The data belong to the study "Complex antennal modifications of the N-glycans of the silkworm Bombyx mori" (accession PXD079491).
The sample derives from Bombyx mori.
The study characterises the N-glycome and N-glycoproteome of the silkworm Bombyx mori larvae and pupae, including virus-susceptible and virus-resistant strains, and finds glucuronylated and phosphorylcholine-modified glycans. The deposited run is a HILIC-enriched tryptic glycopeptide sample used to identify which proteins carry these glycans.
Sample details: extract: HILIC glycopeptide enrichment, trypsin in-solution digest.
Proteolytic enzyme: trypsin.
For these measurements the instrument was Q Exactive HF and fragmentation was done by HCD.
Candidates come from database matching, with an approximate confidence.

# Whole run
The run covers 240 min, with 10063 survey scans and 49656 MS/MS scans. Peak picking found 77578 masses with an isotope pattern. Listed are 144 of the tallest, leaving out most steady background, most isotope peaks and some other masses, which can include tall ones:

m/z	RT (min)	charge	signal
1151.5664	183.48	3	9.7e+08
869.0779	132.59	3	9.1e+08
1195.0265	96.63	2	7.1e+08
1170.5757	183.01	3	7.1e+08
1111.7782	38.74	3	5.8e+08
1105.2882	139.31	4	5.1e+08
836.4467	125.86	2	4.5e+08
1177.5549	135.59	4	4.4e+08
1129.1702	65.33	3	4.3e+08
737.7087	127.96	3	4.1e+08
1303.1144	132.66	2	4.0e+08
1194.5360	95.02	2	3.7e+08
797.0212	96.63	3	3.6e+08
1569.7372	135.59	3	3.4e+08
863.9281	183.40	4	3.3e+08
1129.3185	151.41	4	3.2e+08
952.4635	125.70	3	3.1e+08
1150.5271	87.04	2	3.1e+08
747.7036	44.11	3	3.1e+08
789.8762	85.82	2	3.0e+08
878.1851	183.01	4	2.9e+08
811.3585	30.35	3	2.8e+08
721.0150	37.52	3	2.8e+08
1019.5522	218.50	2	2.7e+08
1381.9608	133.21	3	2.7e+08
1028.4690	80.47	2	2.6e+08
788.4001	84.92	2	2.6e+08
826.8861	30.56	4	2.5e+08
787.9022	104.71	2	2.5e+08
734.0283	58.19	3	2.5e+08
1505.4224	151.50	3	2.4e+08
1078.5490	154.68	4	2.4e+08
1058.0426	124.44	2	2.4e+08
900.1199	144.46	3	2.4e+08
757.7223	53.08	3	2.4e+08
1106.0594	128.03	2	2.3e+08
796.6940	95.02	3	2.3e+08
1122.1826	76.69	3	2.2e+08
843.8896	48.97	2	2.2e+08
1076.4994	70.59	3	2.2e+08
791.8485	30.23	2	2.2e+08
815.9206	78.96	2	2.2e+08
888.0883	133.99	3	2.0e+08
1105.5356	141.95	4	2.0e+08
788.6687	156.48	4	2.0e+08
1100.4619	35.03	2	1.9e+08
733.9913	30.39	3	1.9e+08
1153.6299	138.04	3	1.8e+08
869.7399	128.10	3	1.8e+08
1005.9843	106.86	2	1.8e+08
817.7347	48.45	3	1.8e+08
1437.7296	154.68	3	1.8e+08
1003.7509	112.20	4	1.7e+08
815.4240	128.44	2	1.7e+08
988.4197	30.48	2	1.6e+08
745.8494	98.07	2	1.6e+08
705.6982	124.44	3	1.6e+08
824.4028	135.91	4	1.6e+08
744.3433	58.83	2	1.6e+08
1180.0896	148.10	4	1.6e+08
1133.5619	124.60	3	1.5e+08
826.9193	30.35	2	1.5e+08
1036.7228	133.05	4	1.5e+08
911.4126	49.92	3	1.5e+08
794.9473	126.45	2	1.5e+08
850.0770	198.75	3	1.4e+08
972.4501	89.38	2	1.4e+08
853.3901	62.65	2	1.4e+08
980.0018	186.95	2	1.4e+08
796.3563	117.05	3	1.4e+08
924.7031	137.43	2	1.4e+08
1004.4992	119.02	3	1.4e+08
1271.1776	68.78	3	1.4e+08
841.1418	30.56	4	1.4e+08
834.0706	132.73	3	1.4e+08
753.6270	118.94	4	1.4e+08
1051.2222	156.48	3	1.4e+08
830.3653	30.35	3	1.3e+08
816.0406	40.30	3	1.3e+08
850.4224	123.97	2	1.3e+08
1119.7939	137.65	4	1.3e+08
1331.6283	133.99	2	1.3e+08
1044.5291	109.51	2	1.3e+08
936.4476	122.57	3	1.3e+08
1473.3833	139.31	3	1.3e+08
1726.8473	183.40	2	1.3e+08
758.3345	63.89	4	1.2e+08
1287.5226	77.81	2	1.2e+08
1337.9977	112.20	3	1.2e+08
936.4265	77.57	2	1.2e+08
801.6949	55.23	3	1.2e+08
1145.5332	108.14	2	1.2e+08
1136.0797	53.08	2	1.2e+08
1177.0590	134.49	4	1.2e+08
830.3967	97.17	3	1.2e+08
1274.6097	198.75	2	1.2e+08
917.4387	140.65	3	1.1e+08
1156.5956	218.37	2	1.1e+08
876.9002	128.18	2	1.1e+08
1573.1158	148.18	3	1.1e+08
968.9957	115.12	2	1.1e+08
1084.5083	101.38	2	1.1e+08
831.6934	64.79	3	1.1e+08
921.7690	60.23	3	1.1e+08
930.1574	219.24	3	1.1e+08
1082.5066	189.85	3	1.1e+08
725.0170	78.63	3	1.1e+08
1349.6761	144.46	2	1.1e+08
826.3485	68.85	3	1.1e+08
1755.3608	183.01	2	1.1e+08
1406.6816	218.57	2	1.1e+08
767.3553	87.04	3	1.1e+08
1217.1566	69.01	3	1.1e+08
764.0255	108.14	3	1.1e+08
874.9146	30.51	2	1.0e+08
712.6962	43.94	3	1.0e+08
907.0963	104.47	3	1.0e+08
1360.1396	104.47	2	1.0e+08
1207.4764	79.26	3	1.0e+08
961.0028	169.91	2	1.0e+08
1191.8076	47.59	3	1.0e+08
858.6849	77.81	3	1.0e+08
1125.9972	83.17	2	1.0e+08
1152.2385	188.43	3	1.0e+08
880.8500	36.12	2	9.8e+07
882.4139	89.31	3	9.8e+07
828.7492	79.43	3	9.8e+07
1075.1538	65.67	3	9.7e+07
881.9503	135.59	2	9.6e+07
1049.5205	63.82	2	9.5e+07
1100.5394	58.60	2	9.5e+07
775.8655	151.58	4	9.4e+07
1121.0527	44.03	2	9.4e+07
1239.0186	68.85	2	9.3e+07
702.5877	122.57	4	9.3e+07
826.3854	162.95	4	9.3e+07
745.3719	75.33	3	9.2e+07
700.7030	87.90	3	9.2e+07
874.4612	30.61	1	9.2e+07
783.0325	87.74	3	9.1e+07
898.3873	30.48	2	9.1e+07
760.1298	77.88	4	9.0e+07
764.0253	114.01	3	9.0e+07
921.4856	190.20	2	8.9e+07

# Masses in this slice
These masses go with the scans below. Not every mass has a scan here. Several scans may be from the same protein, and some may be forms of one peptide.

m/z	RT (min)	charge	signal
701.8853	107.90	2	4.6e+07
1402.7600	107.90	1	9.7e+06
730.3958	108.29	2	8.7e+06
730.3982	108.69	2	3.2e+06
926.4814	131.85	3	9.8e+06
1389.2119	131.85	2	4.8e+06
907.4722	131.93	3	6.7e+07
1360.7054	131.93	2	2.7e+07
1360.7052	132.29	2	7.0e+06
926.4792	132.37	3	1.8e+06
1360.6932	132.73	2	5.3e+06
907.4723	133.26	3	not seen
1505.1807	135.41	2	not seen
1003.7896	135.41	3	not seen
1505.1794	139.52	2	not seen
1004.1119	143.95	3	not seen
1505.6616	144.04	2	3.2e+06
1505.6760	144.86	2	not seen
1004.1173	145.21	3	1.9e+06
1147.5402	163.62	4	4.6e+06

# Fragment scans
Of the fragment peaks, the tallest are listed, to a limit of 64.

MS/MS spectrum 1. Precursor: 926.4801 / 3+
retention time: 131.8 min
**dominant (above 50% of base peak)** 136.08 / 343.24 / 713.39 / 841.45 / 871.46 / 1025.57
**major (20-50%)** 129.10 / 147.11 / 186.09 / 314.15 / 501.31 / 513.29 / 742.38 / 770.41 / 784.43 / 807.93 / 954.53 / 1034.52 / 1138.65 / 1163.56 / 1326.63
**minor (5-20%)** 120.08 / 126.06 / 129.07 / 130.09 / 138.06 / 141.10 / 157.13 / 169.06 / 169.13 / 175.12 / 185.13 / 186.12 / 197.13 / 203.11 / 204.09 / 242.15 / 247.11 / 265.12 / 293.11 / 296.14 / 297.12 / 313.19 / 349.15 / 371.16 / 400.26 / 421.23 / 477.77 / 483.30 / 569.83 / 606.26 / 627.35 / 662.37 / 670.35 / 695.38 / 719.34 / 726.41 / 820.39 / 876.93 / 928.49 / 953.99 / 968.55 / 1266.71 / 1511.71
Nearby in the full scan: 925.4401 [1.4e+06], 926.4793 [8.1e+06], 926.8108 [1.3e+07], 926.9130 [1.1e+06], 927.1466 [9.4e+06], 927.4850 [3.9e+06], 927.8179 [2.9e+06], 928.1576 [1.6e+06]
Leading candidate: (+57.02)-KVDNIDVLAIQGQYEYSAPDGTPVK
ID confidence: 0.75
Lower-ranked matches: K(+57.02)VDNIDVLAIQGQYEYSAPDGTPVK - 0.05; another sequence or form - 0.20
The site of the modification is ambiguous.
From: Putative cuticle protein (BmorCPR42, C0H6N4)
Assigned peaks under the best match:
  147.11 y1
  343.24 y3
  501.31 y5
  713.39 y7
  784.43 y8
  871.46 y9
  1034.52 y10
  1163.56 y11
  1326.63 y12
  1511.71 y14
  820.39 y15^2
  876.93 y16^2
  186.12 b1
  627.35 b5
  742.38 b6
  841.45 b7
  421.23 b7^2
  954.53 b8
  477.77 b8^2
  1025.57 b9
  513.29 b9^2
  1138.65 b10
  569.83 b10^2
  1266.71 b11
  662.37 b12^2
  726.41 b13^2
  807.93 b14^2
  953.99 b16^2
  129.10 y1-H2O
  130.09 y1-NH3
  483.30 y5-H2O
  242.15 y5-H2O^2
  695.38 y7-H2O
  157.13 internal LA-CO
  169.13 internal PV-CO
  185.13 internal LA
  186.09 internal QG
  197.13 internal PV
  265.12 internal YE-CO
  293.11 internal YE
  313.19 internal AIQ
  314.15 internal QGQ
  349.15 internal GQY
  371.16 internal SAPD
  136.08 imm. Y

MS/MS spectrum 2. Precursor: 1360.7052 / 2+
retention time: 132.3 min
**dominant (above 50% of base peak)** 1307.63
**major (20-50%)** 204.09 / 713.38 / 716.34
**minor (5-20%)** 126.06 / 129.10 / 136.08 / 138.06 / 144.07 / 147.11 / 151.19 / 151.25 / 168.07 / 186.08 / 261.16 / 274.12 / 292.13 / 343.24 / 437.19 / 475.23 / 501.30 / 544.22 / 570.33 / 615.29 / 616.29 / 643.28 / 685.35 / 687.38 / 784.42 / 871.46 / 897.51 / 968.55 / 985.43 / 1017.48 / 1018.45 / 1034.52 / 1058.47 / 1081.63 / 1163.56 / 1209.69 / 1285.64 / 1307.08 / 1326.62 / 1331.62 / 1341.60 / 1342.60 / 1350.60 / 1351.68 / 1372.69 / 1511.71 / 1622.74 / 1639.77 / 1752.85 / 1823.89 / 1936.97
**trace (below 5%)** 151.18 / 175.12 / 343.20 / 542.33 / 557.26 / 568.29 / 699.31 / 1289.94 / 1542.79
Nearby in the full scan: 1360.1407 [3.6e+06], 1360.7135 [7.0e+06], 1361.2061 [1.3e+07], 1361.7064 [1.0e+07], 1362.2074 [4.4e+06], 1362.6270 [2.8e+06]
Leading candidate: KVDNIDVLAIQGQYEYSAPDGTPVK
ID confidence: 0.99
From: Putative cuticle protein (BmorCPR42, C0H6N4)
Assigned peaks:
  147.11 y1
  343.24 y3
  501.30 y5
  713.38 y7
  871.46 y9
  1034.52 y10
  1163.56 y11
  1326.62 y12
  1511.71 y14
  1639.77 y15
  1752.85 y16
  1823.89 y17
  343.20 b3
  570.33 b5
  685.35 b6
  784.42 b7
  897.51 b8
  968.55 b9
  1081.63 b10
  1209.69 b11
  1936.97 b17
  129.10 y1-H2O
  1622.74 y15-NH3
  542.33 a5
  292.13 internal QY
  136.08 imm. Y

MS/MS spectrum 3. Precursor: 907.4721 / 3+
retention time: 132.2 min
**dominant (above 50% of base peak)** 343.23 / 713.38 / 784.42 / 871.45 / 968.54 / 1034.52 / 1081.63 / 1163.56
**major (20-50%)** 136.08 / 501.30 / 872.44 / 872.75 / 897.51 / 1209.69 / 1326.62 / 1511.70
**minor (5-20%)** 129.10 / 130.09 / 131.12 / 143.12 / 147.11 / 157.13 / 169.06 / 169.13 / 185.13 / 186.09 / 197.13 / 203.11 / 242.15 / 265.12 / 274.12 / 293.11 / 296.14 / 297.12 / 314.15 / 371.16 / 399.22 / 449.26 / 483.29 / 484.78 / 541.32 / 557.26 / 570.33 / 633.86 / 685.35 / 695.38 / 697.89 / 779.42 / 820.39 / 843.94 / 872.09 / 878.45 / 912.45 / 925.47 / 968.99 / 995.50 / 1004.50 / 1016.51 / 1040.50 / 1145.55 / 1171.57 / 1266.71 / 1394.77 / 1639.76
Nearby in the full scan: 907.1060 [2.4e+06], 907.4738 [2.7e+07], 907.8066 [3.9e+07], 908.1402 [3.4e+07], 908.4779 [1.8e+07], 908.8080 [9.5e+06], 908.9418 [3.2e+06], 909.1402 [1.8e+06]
The same neutral mass as scan 2, in a different charge state and at about the same time. The peaks in common include scan 2's y5, y7, y9, y10, y11, y12, y14 and y15.
Leading candidate: KVDNIDVLAIQGQYEYSAPDGTPVK
ID confidence: 0.99
From: Putative cuticle protein (BmorCPR42, C0H6N4)
Assigned peaks:
  147.11 y1
  343.23 y3
  501.30 y5
  713.38 y7
  871.45 y9
  1034.52 y10
  1163.56 y11
  1326.62 y12
  1511.70 y14
  1639.76 y15
  820.39 y15^2
  912.45 y17^2
  570.33 b5
  685.35 b6
  784.42 b7
  897.51 b8
  449.26 b8^2
  968.54 b9
  484.78 b9^2
  1081.63 b10
  541.32 b10^2
  1209.69 b11
  1266.71 b12
  633.86 b12^2
  1394.77 b13
  697.89 b13^2
  779.42 b14^2
  843.94 b15^2
  925.47 b16^2
  968.99 b17^2
  1004.50 b18^2
  129.10 y1-H2O
  130.09 y1-NH3
  483.29 y5-H2O
  242.15 y5-H2O^2
  695.38 y7-H2O
  1016.51 y10-H2O
  1145.55 y11-H2O
  995.50 b18-H2O^2
  157.13 internal LA-CO
  169.13 internal PV-CO
  185.13 internal LA
  186.09 internal QG
  197.13 internal PV
  265.12 internal YE-CO
  293.11 internal YE
  314.15 internal QGQ
  371.16 internal SAPD
  399.22 internal DVLA
  136.08 imm. Y

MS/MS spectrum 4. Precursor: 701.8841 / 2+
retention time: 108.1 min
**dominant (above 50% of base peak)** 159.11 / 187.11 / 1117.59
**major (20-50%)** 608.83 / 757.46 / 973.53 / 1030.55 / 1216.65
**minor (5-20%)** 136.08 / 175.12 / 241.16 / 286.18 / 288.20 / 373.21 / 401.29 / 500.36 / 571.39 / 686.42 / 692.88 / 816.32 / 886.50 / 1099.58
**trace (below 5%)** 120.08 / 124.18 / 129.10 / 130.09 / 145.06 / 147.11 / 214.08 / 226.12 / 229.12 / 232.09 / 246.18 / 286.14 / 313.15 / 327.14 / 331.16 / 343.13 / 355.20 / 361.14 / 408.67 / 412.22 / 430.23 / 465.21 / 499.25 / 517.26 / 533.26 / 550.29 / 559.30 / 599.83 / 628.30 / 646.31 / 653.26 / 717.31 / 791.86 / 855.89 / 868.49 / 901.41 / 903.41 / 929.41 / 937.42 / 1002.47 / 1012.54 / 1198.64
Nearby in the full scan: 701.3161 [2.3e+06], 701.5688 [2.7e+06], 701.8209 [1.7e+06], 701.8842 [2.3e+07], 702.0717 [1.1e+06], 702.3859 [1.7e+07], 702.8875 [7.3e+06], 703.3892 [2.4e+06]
Leading candidate: SVVSGSEADAVILR
ID confidence: 0.99
From: Putative cuticle protein (BmorCPR42, C0H6N4)
Assigned peaks:
  175.12 y1
  288.20 y2
  401.29 y3
  500.36 y4
  571.39 y5
  686.42 y6
  757.46 y7
  886.50 y8
  973.53 y9
  1030.55 y10
  1117.59 y11
  559.30 y11^2
  1216.65 y12
  608.83 y12^2
  187.11 b2
  286.18 b3
  373.21 b4
  430.23 b5
  517.26 b6
  903.41 b10
  1002.47 b11
  868.49 y8-H2O
  1012.54 y10-H2O
  1099.58 y11-H2O
  550.29 y11-H2O^2
  1198.64 y12-H2O
  599.83 y12-H2O^2
  355.20 b4-H2O
  412.22 b5-H2O
  499.25 b6-H2O
  628.30 b7-H2O
  159.11 a2
  692.88 parent-H2O^2
  145.06 internal SG
  214.08 internal SGS-H2O
  232.09 internal SGS
  286.14 internal DAV
  331.16 internal VSGS
  361.14 internal SGSE

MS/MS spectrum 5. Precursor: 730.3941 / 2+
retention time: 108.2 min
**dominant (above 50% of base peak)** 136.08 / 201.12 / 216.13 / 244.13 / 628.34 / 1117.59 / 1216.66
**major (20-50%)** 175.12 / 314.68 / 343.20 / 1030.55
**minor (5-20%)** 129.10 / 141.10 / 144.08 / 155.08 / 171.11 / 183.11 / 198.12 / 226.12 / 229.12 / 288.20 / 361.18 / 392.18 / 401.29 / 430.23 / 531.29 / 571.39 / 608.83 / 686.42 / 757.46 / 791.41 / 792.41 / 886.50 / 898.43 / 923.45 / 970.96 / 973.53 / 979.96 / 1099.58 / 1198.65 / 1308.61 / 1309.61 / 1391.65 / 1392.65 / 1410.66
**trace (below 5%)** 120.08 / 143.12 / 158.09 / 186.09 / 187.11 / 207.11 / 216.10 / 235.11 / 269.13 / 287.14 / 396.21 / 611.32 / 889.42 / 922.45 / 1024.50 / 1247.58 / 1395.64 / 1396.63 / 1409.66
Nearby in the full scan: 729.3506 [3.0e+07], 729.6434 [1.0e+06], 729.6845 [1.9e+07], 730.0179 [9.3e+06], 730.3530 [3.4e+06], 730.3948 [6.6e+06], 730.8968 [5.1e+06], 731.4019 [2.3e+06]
Leading candidate: (+57.02)-SVVSGSEADAVILR
ID confidence: 0.50
Lower-ranked matches: another sequence or form - 0.50
From: Putative cuticle protein (BmorCPR42, C0H6N4), if the peptide is right
Assigned peaks:
  175.12 y1
  288.20 y2
  401.29 y3
  571.39 y5
  686.42 y6
  757.46 y7
  886.50 y8
  973.53 y9
  1030.55 y10
  1117.59 y11
  1216.66 y12
  608.83 y12^2
  244.13 b2
  343.20 b3
  430.23 b4
  158.09 y1-NH3
  1099.58 y11-H2O
  1198.65 y12-H2O
  226.12 b2-H2O
  216.13 a2
  143.12 internal AV-CO
  171.11 internal AV
  187.11 internal VS

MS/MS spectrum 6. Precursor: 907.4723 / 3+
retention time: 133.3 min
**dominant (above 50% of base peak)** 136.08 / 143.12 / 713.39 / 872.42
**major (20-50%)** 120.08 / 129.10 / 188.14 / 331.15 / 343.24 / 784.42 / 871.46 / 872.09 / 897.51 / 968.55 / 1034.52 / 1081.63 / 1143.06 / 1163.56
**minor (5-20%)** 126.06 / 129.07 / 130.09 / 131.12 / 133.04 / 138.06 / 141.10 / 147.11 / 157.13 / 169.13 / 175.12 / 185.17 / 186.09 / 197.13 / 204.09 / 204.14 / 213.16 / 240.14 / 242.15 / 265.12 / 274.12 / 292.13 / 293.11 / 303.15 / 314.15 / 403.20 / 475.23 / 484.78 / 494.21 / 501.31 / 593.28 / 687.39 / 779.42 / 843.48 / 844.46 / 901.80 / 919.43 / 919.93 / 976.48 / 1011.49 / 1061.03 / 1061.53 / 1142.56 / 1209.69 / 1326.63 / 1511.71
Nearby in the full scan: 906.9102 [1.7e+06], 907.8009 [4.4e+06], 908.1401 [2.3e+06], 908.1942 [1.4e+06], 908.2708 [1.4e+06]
The same precursor as scan 3. The peaks in common include scan 3's y3, y5, y7, y9, y10, y11, y12 and y14.
Leading candidate: KVDNIDVLAIQGQYEYSAPDGTPVK
ID confidence: 0.99
From: Putative cuticle protein (BmorCPR42, C0H6N4)
Assigned peaks:
  147.11 y1
  343.24 y3
  501.31 y5
  713.39 y7
  871.46 y9
  1034.52 y10
  1163.56 y11
  1326.63 y12
  1511.71 y14
  784.42 b7
  897.51 b8
  968.55 b9
  484.78 b9^2
  1081.63 b10
  1209.69 b11
  779.42 b14^2
  129.10 y1-H2O
  130.09 y1-NH3
  242.15 y5-H2O^2
  901.80 parent-NH3^3
  169.13 internal PV-CO
  185.17 internal VL-CO
  186.09 internal QG
  197.13 internal PV
  213.16 internal VL
  265.12 internal YE-CO
  292.13 internal QY
  293.11 internal YE
  314.15 internal QGQ
  136.08 imm. Y

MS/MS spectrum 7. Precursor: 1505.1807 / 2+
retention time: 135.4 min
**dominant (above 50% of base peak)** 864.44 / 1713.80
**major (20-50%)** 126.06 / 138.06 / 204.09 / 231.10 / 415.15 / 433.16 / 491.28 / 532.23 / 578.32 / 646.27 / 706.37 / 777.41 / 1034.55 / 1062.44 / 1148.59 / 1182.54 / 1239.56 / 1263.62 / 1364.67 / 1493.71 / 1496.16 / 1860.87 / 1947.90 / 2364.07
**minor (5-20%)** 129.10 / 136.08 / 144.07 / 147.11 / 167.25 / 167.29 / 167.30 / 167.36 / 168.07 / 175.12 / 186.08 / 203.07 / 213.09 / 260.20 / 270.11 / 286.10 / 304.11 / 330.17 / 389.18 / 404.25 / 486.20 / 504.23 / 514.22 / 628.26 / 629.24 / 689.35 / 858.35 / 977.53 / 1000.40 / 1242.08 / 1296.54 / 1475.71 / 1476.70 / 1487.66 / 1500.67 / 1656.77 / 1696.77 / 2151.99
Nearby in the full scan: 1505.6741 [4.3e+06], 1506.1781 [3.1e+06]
Leading candidate: SDTEVNPDGFSFGYETDNGISAQSSGSLK
ID confidence: 0.99
From: Putative cuticle protein (BmorCPR42, C0H6N4)
Assigned peaks:
  147.11 y1
  260.20 y2
  404.25 y4
  491.28 y5
  578.32 y6
  706.37 y7
  777.41 y8
  864.44 y9
  977.53 y10
  1034.55 y11
  1148.59 y12
  1263.62 y13
  1364.67 y14
  1493.71 y15
  1656.77 y16
  1713.80 y17
  1860.87 y18
  1947.90 y19
  2151.99 y21
  2364.07 y23
  1182.54 y23^2
  1239.56 y24^2
  203.07 b2
  304.11 b3
  433.16 b4
  532.23 b5
  646.27 b6
  858.35 b8
  1062.44 b10
  1296.54 b12
  129.10 y1-H2O
  689.35 y7-NH3
  1475.71 y15-H2O
  1696.77 y17-NH3
  286.10 b3-H2O
  415.15 b4-H2O
  514.22 b5-H2O
  628.26 b6-H2O
  629.24 b6-NH3
  504.23 a5
  1496.16 parent-H2O^2
  213.09 internal PD
  231.10 internal TE
  270.11 internal PDG
  330.17 internal TEV
  136.08 imm. Y
  1476.70 y15-H2O 13C

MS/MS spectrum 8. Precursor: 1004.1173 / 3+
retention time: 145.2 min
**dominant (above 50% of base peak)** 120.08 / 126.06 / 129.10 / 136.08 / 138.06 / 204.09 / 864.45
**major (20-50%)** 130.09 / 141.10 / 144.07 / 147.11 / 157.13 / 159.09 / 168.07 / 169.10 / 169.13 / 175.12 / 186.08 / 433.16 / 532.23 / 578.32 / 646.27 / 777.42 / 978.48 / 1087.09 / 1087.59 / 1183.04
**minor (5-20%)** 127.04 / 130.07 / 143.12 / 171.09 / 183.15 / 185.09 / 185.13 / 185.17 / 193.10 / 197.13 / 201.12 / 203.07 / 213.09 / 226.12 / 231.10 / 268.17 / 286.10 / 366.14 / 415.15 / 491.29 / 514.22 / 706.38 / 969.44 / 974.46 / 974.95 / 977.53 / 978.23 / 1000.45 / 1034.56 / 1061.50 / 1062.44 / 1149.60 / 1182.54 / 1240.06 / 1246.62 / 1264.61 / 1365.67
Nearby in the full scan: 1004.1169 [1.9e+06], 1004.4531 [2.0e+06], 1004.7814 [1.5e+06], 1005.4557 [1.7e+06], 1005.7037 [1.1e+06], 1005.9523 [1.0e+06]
Relative to scan 7, the neutral mass is about 0.98 Da heavier. Shared peaks include scan 7's y1, y5, y6, y7, y8, y9, y10 and y11. Shifted by that mass, divided by the ion's charge: scan 7's y13 to 1264.61, y14 to 1365.67, y23^2 to 1183.04, y24^2 to 1240.06.
Leading candidate: SDTEVNPDGFSFGYETDN(+0.98)GISAQSSGSLK
ID confidence: 0.98
From: Putative cuticle protein (BmorCPR42, C0H6N4)
Assigned peaks:
  147.11 y1
  491.29 y5
  578.32 y6
  706.38 y7
  777.42 y8
  864.45 y9
  977.53 y10
  1034.56 y11
  1264.61 y13
  1365.67 y14
  974.95 y19^2
  1183.04 y23^2
  1240.06 y24^2
  203.07 b2
  433.16 b4
  532.23 b5
  646.27 b6
  1062.44 b10
  129.10 y1-H2O
  130.09 y1-NH3
  286.10 b3-H2O
  415.15 b4-H2O
  514.22 b5-H2O
  120.08 imm. F
  136.08 imm. Y

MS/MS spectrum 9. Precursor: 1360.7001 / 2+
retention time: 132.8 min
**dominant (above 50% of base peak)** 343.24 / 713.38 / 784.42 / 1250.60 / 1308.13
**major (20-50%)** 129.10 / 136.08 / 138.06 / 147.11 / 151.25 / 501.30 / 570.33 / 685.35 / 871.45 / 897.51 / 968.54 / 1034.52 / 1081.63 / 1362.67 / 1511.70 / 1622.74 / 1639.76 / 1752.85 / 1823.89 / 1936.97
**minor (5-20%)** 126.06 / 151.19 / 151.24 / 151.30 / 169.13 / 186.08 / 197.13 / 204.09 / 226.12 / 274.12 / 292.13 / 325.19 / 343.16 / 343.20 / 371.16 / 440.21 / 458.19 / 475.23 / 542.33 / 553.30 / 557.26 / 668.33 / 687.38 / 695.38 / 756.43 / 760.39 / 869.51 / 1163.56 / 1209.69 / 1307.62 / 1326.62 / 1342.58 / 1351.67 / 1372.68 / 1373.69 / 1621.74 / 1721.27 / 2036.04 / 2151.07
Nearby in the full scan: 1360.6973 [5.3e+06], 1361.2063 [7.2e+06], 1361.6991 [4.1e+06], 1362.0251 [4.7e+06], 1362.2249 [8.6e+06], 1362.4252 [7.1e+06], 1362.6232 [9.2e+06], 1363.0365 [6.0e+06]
The same neutral mass as scan 3, in a different charge state. The peaks in common include that scan's y5, y7, y9, y10, y11, y12, y14 and y15.
Leading candidate: KVDNIDVLAIQGQYEYSAPDGTPVK
ID confidence: 0.99
From: Putative cuticle protein (BmorCPR42, C0H6N4)
Assigned peaks:
  147.11 y1
  343.24 y3
  501.30 y5
  713.38 y7
  871.45 y9
  1034.52 y10
  1163.56 y11
  1326.62 y12
  1511.70 y14
  1639.76 y15
  1752.85 y16
  1823.89 y17
  2036.04 y19
  2151.07 y20
  343.20 b3
  570.33 b5
  685.35 b6
  784.42 b7
  897.51 b8
  968.54 b9
  1081.63 b10
  1209.69 b11
  1936.97 b17
  129.10 y1-H2O
  695.38 y7-H2O
  1621.74 y15-H2O
  1622.74 y15-NH3
  325.19 b3-H2O
  440.21 b4-NH3
  553.30 b5-NH3
  668.33 b6-NH3
  542.33 a5
  756.43 a7
  869.51 a8
  169.13 internal PV-CO
  197.13 internal PV
  292.13 internal QY
  343.16 internal DNI
  371.16 internal SAPD
  458.19 internal DNID
  136.08 imm. Y

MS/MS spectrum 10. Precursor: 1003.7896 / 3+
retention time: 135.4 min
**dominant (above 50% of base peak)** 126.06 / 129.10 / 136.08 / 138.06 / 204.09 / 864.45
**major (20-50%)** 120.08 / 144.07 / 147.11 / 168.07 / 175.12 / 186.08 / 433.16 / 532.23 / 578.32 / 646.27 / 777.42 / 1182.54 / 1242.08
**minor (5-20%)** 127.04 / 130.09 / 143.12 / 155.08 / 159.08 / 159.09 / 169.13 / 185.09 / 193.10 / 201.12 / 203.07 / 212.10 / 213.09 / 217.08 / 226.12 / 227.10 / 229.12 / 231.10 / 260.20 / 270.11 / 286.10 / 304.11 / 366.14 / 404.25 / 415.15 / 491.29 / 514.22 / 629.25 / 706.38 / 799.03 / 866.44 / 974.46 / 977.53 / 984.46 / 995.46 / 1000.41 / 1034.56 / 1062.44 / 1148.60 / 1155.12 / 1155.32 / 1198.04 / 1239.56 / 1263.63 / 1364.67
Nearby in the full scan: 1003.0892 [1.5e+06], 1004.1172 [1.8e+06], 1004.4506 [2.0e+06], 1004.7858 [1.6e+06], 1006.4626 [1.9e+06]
The same neutral mass as scan 7, in a different charge state and at about the same time. Recurring here: scan 7's y9, y10, y11, y12, y13, y14, y23^2 and y24^2.
Leading candidate: SDTEVNPDGFSFGYETDNGISAQSSGSLK
ID confidence: 0.99
From: Putative cuticle protein (BmorCPR42, C0H6N4)
Assigned peaks:
  147.11 y1
  260.20 y2
  404.25 y4
  491.29 y5
  578.32 y6
  706.38 y7
  777.42 y8
  864.45 y9
  977.53 y10
  1034.56 y11
  1148.60 y12
  1263.63 y13
  1364.67 y14
  974.46 y19^2
  1182.54 y23^2
  1239.56 y24^2
  203.07 b2
  304.11 b3
  433.16 b4
  532.23 b5
  646.27 b6
  1062.44 b10
  129.10 y1-H2O
  130.09 y1-NH3
  286.10 b3-H2O
  415.15 b4-H2O
  514.22 b5-H2O
  629.25 b6-NH3
  159.08 internal SA
  185.09 internal PD-CO
  201.12 internal IS
  212.10 internal NP
  213.09 internal PD
  217.08 internal DT
  229.12 internal EV
  231.10 internal TE
  270.11 internal PDG
  120.08 imm. F
  136.08 imm. Y

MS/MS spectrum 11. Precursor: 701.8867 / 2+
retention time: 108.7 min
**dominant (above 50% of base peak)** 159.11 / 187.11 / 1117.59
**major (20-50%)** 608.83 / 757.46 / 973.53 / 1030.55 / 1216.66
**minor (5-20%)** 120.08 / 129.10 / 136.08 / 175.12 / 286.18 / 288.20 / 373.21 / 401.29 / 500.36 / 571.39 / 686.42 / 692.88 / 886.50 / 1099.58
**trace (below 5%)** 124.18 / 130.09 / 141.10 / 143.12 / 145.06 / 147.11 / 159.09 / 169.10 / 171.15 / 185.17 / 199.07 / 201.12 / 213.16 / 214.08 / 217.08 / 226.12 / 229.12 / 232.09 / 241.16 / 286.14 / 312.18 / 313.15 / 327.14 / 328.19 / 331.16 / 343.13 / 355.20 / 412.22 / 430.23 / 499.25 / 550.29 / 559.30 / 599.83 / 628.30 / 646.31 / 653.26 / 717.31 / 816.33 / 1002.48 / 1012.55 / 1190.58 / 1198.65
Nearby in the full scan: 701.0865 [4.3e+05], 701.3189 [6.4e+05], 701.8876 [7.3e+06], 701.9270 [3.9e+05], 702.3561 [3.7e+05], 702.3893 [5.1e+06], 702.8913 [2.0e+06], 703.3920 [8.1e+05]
The same precursor as scan 4. Shared peaks include that scan's y7, y8, y9, y10, y11, y11^2, y12 and y12^2.
Leading candidate: SVVSGSEADAVILR
ID confidence: 0.99
From: Putative cuticle protein (BmorCPR42, C0H6N4)
Assigned peaks:
  175.12 y1
  288.20 y2
  401.29 y3
  500.36 y4
  571.39 y5
  686.42 y6
  757.46 y7
  886.50 y8
  973.53 y9
  1030.55 y10
  1117.59 y11
  559.30 y11^2
  1216.66 y12
  608.83 y12^2
  187.11 b2
  286.18 b3
  373.21 b4
  430.23 b5
  646.31 b7
  1002.48 b11
  1012.55 y10-H2O
  1099.58 y11-H2O
  550.29 y11-H2O^2
  1198.65 y12-H2O
  599.83 y12-H2O^2
  169.10 b2-H2O
  355.20 b4-H2O
  412.22 b5-H2O
  499.25 b6-H2O
  628.30 b7-H2O
  159.11 a2
  692.88 parent-H2O^2
  145.06 internal SG
  185.17 internal VI-CO
  199.07 internal SE-H2O
  213.16 internal VI
  214.08 internal SGS-H2O
  217.08 internal SE
  232.09 internal SGS
  286.14 internal DAV
  331.16 internal VSGS

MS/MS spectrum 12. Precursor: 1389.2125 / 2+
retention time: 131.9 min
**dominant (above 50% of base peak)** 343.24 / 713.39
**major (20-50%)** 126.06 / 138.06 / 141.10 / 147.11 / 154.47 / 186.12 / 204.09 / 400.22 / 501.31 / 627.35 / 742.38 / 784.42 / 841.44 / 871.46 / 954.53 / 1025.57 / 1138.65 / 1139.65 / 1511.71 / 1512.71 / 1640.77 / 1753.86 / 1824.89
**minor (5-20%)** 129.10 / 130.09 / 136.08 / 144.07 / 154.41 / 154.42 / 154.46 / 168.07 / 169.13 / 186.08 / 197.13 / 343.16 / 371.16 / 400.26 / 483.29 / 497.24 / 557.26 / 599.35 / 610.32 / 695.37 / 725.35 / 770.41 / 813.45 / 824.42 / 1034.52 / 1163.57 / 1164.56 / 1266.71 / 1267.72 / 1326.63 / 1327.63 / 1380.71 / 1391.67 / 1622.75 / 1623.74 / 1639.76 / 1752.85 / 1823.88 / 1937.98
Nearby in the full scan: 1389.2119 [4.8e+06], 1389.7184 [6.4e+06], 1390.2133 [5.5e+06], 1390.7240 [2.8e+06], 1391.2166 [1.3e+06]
Against scan 2, the neutral mass is about 57.01 Da heavier. The peaks in common include that scan's y9, y10, y11, y12, y14, y15, y16 and y17. Moved by the same mass: that scan's b3 to 400.22, b5 to 627.35, b6 to 742.38, b7 to 841.44, b8 to 954.53.
Leading candidate: (+57.02)-KVDNIDVLAIQGQYEYSAPDGTPVK
ID confidence: 0.85
Lower-ranked matches: another sequence or form - 0.15
From: Putative cuticle protein (BmorCPR42, C0H6N4)
Assigned peaks:
  147.11 y1
  343.24 y3
  501.31 y5
  713.39 y7
  784.42 y8
  871.46 y9
  1034.52 y10
  1163.57 y11
  1326.63 y12
  1511.71 y14
  1639.76 y15
  1752.85 y16
  1823.88 y17
  186.12 b1
  400.22 b3
  627.35 b5
  742.38 b6
  841.44 b7
  954.53 b8
  1025.57 b9
  1138.65 b10
  1266.71 b11
  129.10 y1-H2O
  130.09 y1-NH3
  483.29 y5-H2O
  695.37 y7-H2O
  1622.75 y15-NH3
  497.24 b4-NH3
  610.32 b5-NH3
  725.35 b6-NH3
  824.42 b7-NH3
  599.35 a5
  813.45 a7
  1380.71 parent-NH3^2
  169.13 internal PV-CO
  197.13 internal PV
  343.16 internal DNI
  371.16 internal SAPD
  136.08 imm. Y
  1139.65 b10 13C
  1164.56 y11 13C
  1267.72 b11 13C
  1327.63 y12 13C
  1512.71 y14 13C
  1623.74 y15-NH3 13C
  1640.77 y15 13C
  1753.86 y16 13C
  1824.89 y17 13C

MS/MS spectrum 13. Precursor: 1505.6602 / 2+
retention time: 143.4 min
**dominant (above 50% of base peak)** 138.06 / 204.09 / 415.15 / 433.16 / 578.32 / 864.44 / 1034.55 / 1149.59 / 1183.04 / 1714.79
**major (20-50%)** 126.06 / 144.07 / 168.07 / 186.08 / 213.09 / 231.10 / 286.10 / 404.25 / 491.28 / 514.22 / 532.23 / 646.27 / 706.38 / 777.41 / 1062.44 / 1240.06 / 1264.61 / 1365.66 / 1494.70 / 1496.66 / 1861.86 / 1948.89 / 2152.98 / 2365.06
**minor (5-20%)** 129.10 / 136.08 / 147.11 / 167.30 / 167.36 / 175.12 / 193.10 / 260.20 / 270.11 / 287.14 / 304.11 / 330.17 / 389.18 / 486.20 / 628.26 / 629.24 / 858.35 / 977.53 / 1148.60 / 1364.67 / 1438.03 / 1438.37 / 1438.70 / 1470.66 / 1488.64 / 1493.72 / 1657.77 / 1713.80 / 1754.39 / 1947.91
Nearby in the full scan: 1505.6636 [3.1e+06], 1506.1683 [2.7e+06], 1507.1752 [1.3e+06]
The same neutral mass as scan 8, in a different charge state, but 2 min earlier. Recurring here: scan 8's y8, y9, y10, y11, y13, y14, y23^2 and y24^2.
Leading candidate: SDTEVNPDGFSFGYETDN(+0.98)GISAQSSGSLK
ID confidence: 0.95
From: Putative cuticle protein (BmorCPR42, C0H6N4)
Assigned peaks:
  147.11 y1
  260.20 y2
  404.25 y4
  491.28 y5
  578.32 y6
  706.38 y7
  777.41 y8
  864.44 y9
  977.53 y10
  1034.55 y11
  1149.59 y12
  1264.61 y13
  1365.66 y14
  1494.70 y15
  1657.77 y16
  1714.79 y17
  1861.86 y18
  1948.89 y19
  2152.98 y21
  2365.06 y23
  1183.04 y23^2
  1240.06 y24^2
  304.11 b3
  433.16 b4
  532.23 b5
  646.27 b6
  858.35 b8
  1062.44 b10
  129.10 y1-H2O
  286.10 b3-H2O
  415.15 b4-H2O
  514.22 b5-H2O
  628.26 b6-H2O
  629.24 b6-NH3
  1496.66 parent-H2O^2
  213.09 internal PD
  231.10 internal TE
  270.11 internal PDG
  287.14 internal SAQ
  330.17 internal TEV
  136.08 imm. Y

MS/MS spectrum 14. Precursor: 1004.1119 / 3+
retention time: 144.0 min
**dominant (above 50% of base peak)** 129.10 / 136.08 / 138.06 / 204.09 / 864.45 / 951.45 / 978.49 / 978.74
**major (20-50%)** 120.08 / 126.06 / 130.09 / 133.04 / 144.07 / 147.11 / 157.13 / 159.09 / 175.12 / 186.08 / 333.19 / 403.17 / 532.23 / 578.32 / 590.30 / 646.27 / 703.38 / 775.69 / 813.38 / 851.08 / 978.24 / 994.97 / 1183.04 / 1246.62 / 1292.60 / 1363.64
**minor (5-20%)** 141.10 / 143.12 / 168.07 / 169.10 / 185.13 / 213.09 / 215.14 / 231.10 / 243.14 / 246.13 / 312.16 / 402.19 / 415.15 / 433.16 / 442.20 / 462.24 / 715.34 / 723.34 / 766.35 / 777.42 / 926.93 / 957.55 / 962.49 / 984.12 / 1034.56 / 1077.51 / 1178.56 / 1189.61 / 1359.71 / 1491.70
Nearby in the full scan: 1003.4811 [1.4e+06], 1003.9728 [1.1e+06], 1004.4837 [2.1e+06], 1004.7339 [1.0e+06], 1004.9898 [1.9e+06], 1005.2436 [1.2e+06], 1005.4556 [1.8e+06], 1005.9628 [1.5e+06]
Same neutral mass as scan 13, at another charge. Recurring here: scan 13's b5, b6, y1, y6, y8, y9, y11 and y23^2.
Leading candidate: SDTEVNPDGFSFGYETDN(+0.98)GISAQSSGSLK
ID confidence: 0.70
Lower-ranked matches: another sequence or form - 0.30
From: Putative cuticle protein (BmorCPR42, C0H6N4), if the peptide is right
Assigned peaks:
  147.11 y1
  578.32 y6
  777.42 y8
  864.45 y9
  1034.56 y11
  1183.04 y23^2
  433.16 b4
  532.23 b5
  646.27 b6
  129.10 y1-H2O
  130.09 y1-NH3
  415.15 b4-H2O
  120.08 imm. F
  136.08 imm. Y

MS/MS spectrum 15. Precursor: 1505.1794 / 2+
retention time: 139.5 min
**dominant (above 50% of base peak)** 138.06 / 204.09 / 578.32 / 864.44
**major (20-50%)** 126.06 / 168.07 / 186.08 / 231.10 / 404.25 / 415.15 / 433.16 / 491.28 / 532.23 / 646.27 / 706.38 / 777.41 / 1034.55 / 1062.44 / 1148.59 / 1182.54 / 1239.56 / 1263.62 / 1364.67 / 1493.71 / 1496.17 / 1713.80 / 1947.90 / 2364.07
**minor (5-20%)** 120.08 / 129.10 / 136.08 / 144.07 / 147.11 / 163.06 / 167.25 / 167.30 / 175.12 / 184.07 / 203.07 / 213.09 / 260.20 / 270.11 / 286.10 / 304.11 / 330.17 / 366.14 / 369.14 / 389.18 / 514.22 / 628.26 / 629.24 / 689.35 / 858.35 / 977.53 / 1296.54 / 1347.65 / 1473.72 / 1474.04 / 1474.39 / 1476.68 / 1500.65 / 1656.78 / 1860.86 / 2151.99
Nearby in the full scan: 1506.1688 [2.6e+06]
The same precursor as scan 7, but 4 min later. The peaks in common include scan 7's y16, y17, y18, y19, y21, y23, y23^2 and y24^2.
Leading candidate: SDTEVNPDGFSFGYETDNGISAQSSGSLK
ID confidence: 0.99
From: Putative cuticle protein (BmorCPR42, C0H6N4)
Assigned peaks:
  147.11 y1
  260.20 y2
  404.25 y4
  491.28 y5
  578.32 y6
  706.38 y7
  777.41 y8
  864.44 y9
  977.53 y10
  1034.55 y11
  1148.59 y12
  1263.62 y13
  1364.67 y14
  1493.71 y15
  1656.78 y16
  1713.80 y17
  1860.86 y18
  1947.90 y19
  2151.99 y21
  2364.07 y23
  1182.54 y23^2
  1239.56 y24^2
  203.07 b2
  304.11 b3
  433.16 b4
  532.23 b5
  646.27 b6
  858.35 b8
  1062.44 b10
  1296.54 b12
  129.10 y1-H2O
  689.35 y7-NH3
  1347.65 y14-NH3
  1476.68 y15-NH3
  286.10 b3-H2O
  415.15 b4-H2O
  514.22 b5-H2O
  628.26 b6-H2O
  629.24 b6-NH3
  1496.17 parent-H2O^2
  213.09 internal PD
  231.10 internal TE
  270.11 internal PDG
  330.17 internal TEV
  120.08 imm. F
  136.08 imm. Y

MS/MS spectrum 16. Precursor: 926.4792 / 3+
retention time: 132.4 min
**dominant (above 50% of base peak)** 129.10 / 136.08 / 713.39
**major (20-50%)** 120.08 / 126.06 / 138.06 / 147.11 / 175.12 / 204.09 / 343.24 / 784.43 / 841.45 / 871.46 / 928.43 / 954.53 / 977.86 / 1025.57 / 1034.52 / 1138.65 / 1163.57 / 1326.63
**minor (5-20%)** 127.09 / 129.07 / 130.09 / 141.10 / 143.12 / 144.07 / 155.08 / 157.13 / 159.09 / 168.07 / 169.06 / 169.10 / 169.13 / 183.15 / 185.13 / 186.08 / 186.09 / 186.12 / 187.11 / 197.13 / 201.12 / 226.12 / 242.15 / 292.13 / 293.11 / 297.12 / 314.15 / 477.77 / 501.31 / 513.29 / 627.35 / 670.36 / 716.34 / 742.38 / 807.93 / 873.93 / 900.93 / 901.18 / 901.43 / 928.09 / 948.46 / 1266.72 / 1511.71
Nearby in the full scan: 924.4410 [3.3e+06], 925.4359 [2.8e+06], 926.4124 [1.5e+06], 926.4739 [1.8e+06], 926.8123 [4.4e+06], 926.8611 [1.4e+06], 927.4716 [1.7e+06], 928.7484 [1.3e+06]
Same neutral mass as scan 12, at another charge. Recurring here: that scan's y5, y7, y8, y9, y10, y11, y12 and y14.
Leading candidate: (+57.02)-KVDNIDVLAIQGQYEYSAPDGTPVK
ID confidence: 0.80
Lower-ranked matches: another sequence or form - 0.20
From: Putative cuticle protein (BmorCPR42, C0H6N4), if the peptide is right
Assigned peaks:
  147.11 y1
  343.24 y3
  501.31 y5
  713.39 y7
  784.43 y8
  871.46 y9
  1034.52 y10
  1163.57 y11
  1326.63 y12
  1511.71 y14
  186.12 b1
  627.35 b5
  742.38 b6
  841.45 b7
  954.53 b8
  477.77 b8^2
  1025.57 b9
  513.29 b9^2
  1138.65 b10
  1266.72 b11
  807.93 b14^2
  129.10 y1-H2O
  130.09 y1-NH3
  242.15 y5-H2O^2
  141.10 internal AP-CO
  157.13 internal LA-CO
  169.10 internal AP
  169.13 internal PV-CO
  185.13 internal LA
  186.09 internal QG
  197.13 internal PV
  292.13 internal QY
  293.11 internal YE
  314.15 internal QGQ
  136.08 imm. Y

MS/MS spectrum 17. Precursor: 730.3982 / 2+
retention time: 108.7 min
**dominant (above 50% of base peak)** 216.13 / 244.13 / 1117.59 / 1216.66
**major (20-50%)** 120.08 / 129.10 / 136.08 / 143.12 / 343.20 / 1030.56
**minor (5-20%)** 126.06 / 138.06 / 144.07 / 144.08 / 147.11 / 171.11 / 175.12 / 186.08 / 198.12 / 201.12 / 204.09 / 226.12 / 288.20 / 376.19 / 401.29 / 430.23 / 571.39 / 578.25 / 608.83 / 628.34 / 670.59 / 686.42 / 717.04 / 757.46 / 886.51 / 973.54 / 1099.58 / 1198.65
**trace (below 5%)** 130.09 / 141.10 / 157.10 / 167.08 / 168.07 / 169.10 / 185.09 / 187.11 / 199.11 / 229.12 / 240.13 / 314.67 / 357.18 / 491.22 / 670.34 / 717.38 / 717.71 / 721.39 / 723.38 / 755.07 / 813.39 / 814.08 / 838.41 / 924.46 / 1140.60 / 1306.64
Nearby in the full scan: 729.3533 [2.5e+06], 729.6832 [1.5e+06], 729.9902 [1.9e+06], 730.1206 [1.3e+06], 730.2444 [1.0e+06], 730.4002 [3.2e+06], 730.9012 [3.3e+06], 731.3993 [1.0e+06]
Relative to scan 11, this peptide measures about 57.02 Da heavier. Shared peaks include that scan's y6, y7, y8, y9, y10, y11, y12 and y12^2. Moved by the same mass: that scan's b2 to 244.13, b3 to 343.20, b4 to 430.23.
Leading candidate: (+57.02)-SVVSGSEADAVILR
ID confidence: 0.55
Lower-ranked matches: another sequence or form - 0.45
From: Putative cuticle protein (BmorCPR42, C0H6N4), if the peptide is right
Assigned peaks:
  175.12 y1
  288.20 y2
  401.29 y3
  571.39 y5
  686.42 y6
  757.46 y7
  886.51 y8
  973.54 y9
  1030.56 y10
  1117.59 y11
  1216.66 y12
  608.83 y12^2
  244.13 b2
  343.20 b3
  430.23 b4
  1099.58 y11-H2O
  1198.65 y12-H2O
  226.12 b2-H2O
  216.13 a2
  721.39 parent-H2O^2
  143.12 internal AV-CO
  169.10 internal VS-H2O
  171.11 internal AV
  187.11 internal VS
  357.18 internal ADAV

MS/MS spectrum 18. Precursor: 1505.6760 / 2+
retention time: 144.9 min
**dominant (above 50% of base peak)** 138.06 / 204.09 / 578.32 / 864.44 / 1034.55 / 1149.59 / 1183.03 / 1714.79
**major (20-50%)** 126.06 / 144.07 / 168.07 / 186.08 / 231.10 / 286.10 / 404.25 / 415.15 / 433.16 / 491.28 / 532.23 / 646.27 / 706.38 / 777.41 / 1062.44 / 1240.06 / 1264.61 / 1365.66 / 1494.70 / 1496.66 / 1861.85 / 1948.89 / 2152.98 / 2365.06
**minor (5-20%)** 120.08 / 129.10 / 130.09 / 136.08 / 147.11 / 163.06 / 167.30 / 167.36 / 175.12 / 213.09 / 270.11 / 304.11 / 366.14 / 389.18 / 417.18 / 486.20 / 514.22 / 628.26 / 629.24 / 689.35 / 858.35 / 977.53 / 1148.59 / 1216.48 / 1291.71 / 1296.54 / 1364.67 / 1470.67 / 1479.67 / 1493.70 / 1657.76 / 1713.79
Same neutral mass as scan 8, at another charge and at about the same time. Shared peaks include that scan's y8, y9, y10, y11, y13, y14, y23^2 and y24^2.
Leading candidate: SDTEVNPDGFSFGYETDN(+0.98)GISAQSSGSLK
ID confidence: 0.95
From: Putative cuticle protein (BmorCPR42, C0H6N4)
Assigned peaks:
  147.11 y1
  404.25 y4
  491.28 y5
  578.32 y6
  706.38 y7
  777.41 y8
  864.44 y9
  977.53 y10
  1034.55 y11
  1149.59 y12
  1264.61 y13
  1365.66 y14
  1494.70 y15
  1657.76 y16
  1714.79 y17
  1861.85 y18
  1948.89 y19
  2152.98 y21
  2365.06 y23
  1183.03 y23^2
  1240.06 y24^2
  304.11 b3
  433.16 b4
  532.23 b5
  646.27 b6
  858.35 b8
  1062.44 b10
  1296.54 b12
  129.10 y1-H2O
  130.09 y1-NH3
  689.35 y7-NH3
  286.10 b3-H2O
  415.15 b4-H2O
  514.22 b5-H2O
  628.26 b6-H2O
  629.24 b6-NH3
  1496.66 parent-H2O^2
  213.09 internal PD
  231.10 internal TE
  270.11 internal PDG
  417.18 internal PDGF
  120.08 imm. F
  136.08 imm. Y

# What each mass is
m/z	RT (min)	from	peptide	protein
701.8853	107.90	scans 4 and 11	SVVSGSEADAVILR	BmorCPR42
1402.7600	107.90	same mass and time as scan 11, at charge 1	SVVSGSEADAVILR	BmorCPR42
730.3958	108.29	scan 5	(+57.02)-SVVSGSEADAVILR (only a guess)	BmorCPR42, if the peptide is right
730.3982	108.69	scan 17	(+57.02)-SVVSGSEADAVILR (uncertain)	BmorCPR42, if the peptide is right
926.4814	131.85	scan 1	(+57.02)-KVDNIDVLAIQGQYEYSAPDGTPVK (site uncertain)	BmorCPR42
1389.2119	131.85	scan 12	(+57.02)-KVDNIDVLAIQGQYEYSAPDGTPVK	BmorCPR42
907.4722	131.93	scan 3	KVDNIDVLAIQGQYEYSAPDGTPVK	BmorCPR42
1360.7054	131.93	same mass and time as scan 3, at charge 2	KVDNIDVLAIQGQYEYSAPDGTPVK	BmorCPR42
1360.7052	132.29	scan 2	KVDNIDVLAIQGQYEYSAPDGTPVK	BmorCPR42
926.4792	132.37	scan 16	(+57.02)-KVDNIDVLAIQGQYEYSAPDGTPVK (uncertain)	BmorCPR42, if the peptide is right
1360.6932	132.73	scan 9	KVDNIDVLAIQGQYEYSAPDGTPVK	BmorCPR42
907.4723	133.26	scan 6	KVDNIDVLAIQGQYEYSAPDGTPVK	BmorCPR42
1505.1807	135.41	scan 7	SDTEVNPDGFSFGYETDNGISAQSSGSLK	BmorCPR42
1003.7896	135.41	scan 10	SDTEVNPDGFSFGYETDNGISAQSSGSLK	BmorCPR42
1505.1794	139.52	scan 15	SDTEVNPDGFSFGYETDNGISAQSSGSLK	BmorCPR42
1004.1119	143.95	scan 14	SDTEVNPDGFSFGYETDN(+0.98)GISAQSSGSLK (uncertain)	BmorCPR42, if the peptide is right
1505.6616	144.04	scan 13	SDTEVNPDGFSFGYETDN(+0.98)GISAQSSGSLK	BmorCPR42
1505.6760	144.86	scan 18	SDTEVNPDGFSFGYETDN(+0.98)GISAQSSGSLK	BmorCPR42
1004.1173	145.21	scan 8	SDTEVNPDGFSFGYETDN(+0.98)GISAQSSGSLK	BmorCPR42
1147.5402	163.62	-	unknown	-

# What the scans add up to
- Scans 1, 2, 3, 4, 6, 7, 8, 9, 10, 11, 12, 13, 15 and 18: 3 peptides of Putative cuticle protein (BmorCPR42, C0H6N4). These scans cover residues 45-112 of its 159 residues. Scans 5, 14, 16 and 17 may belong here too.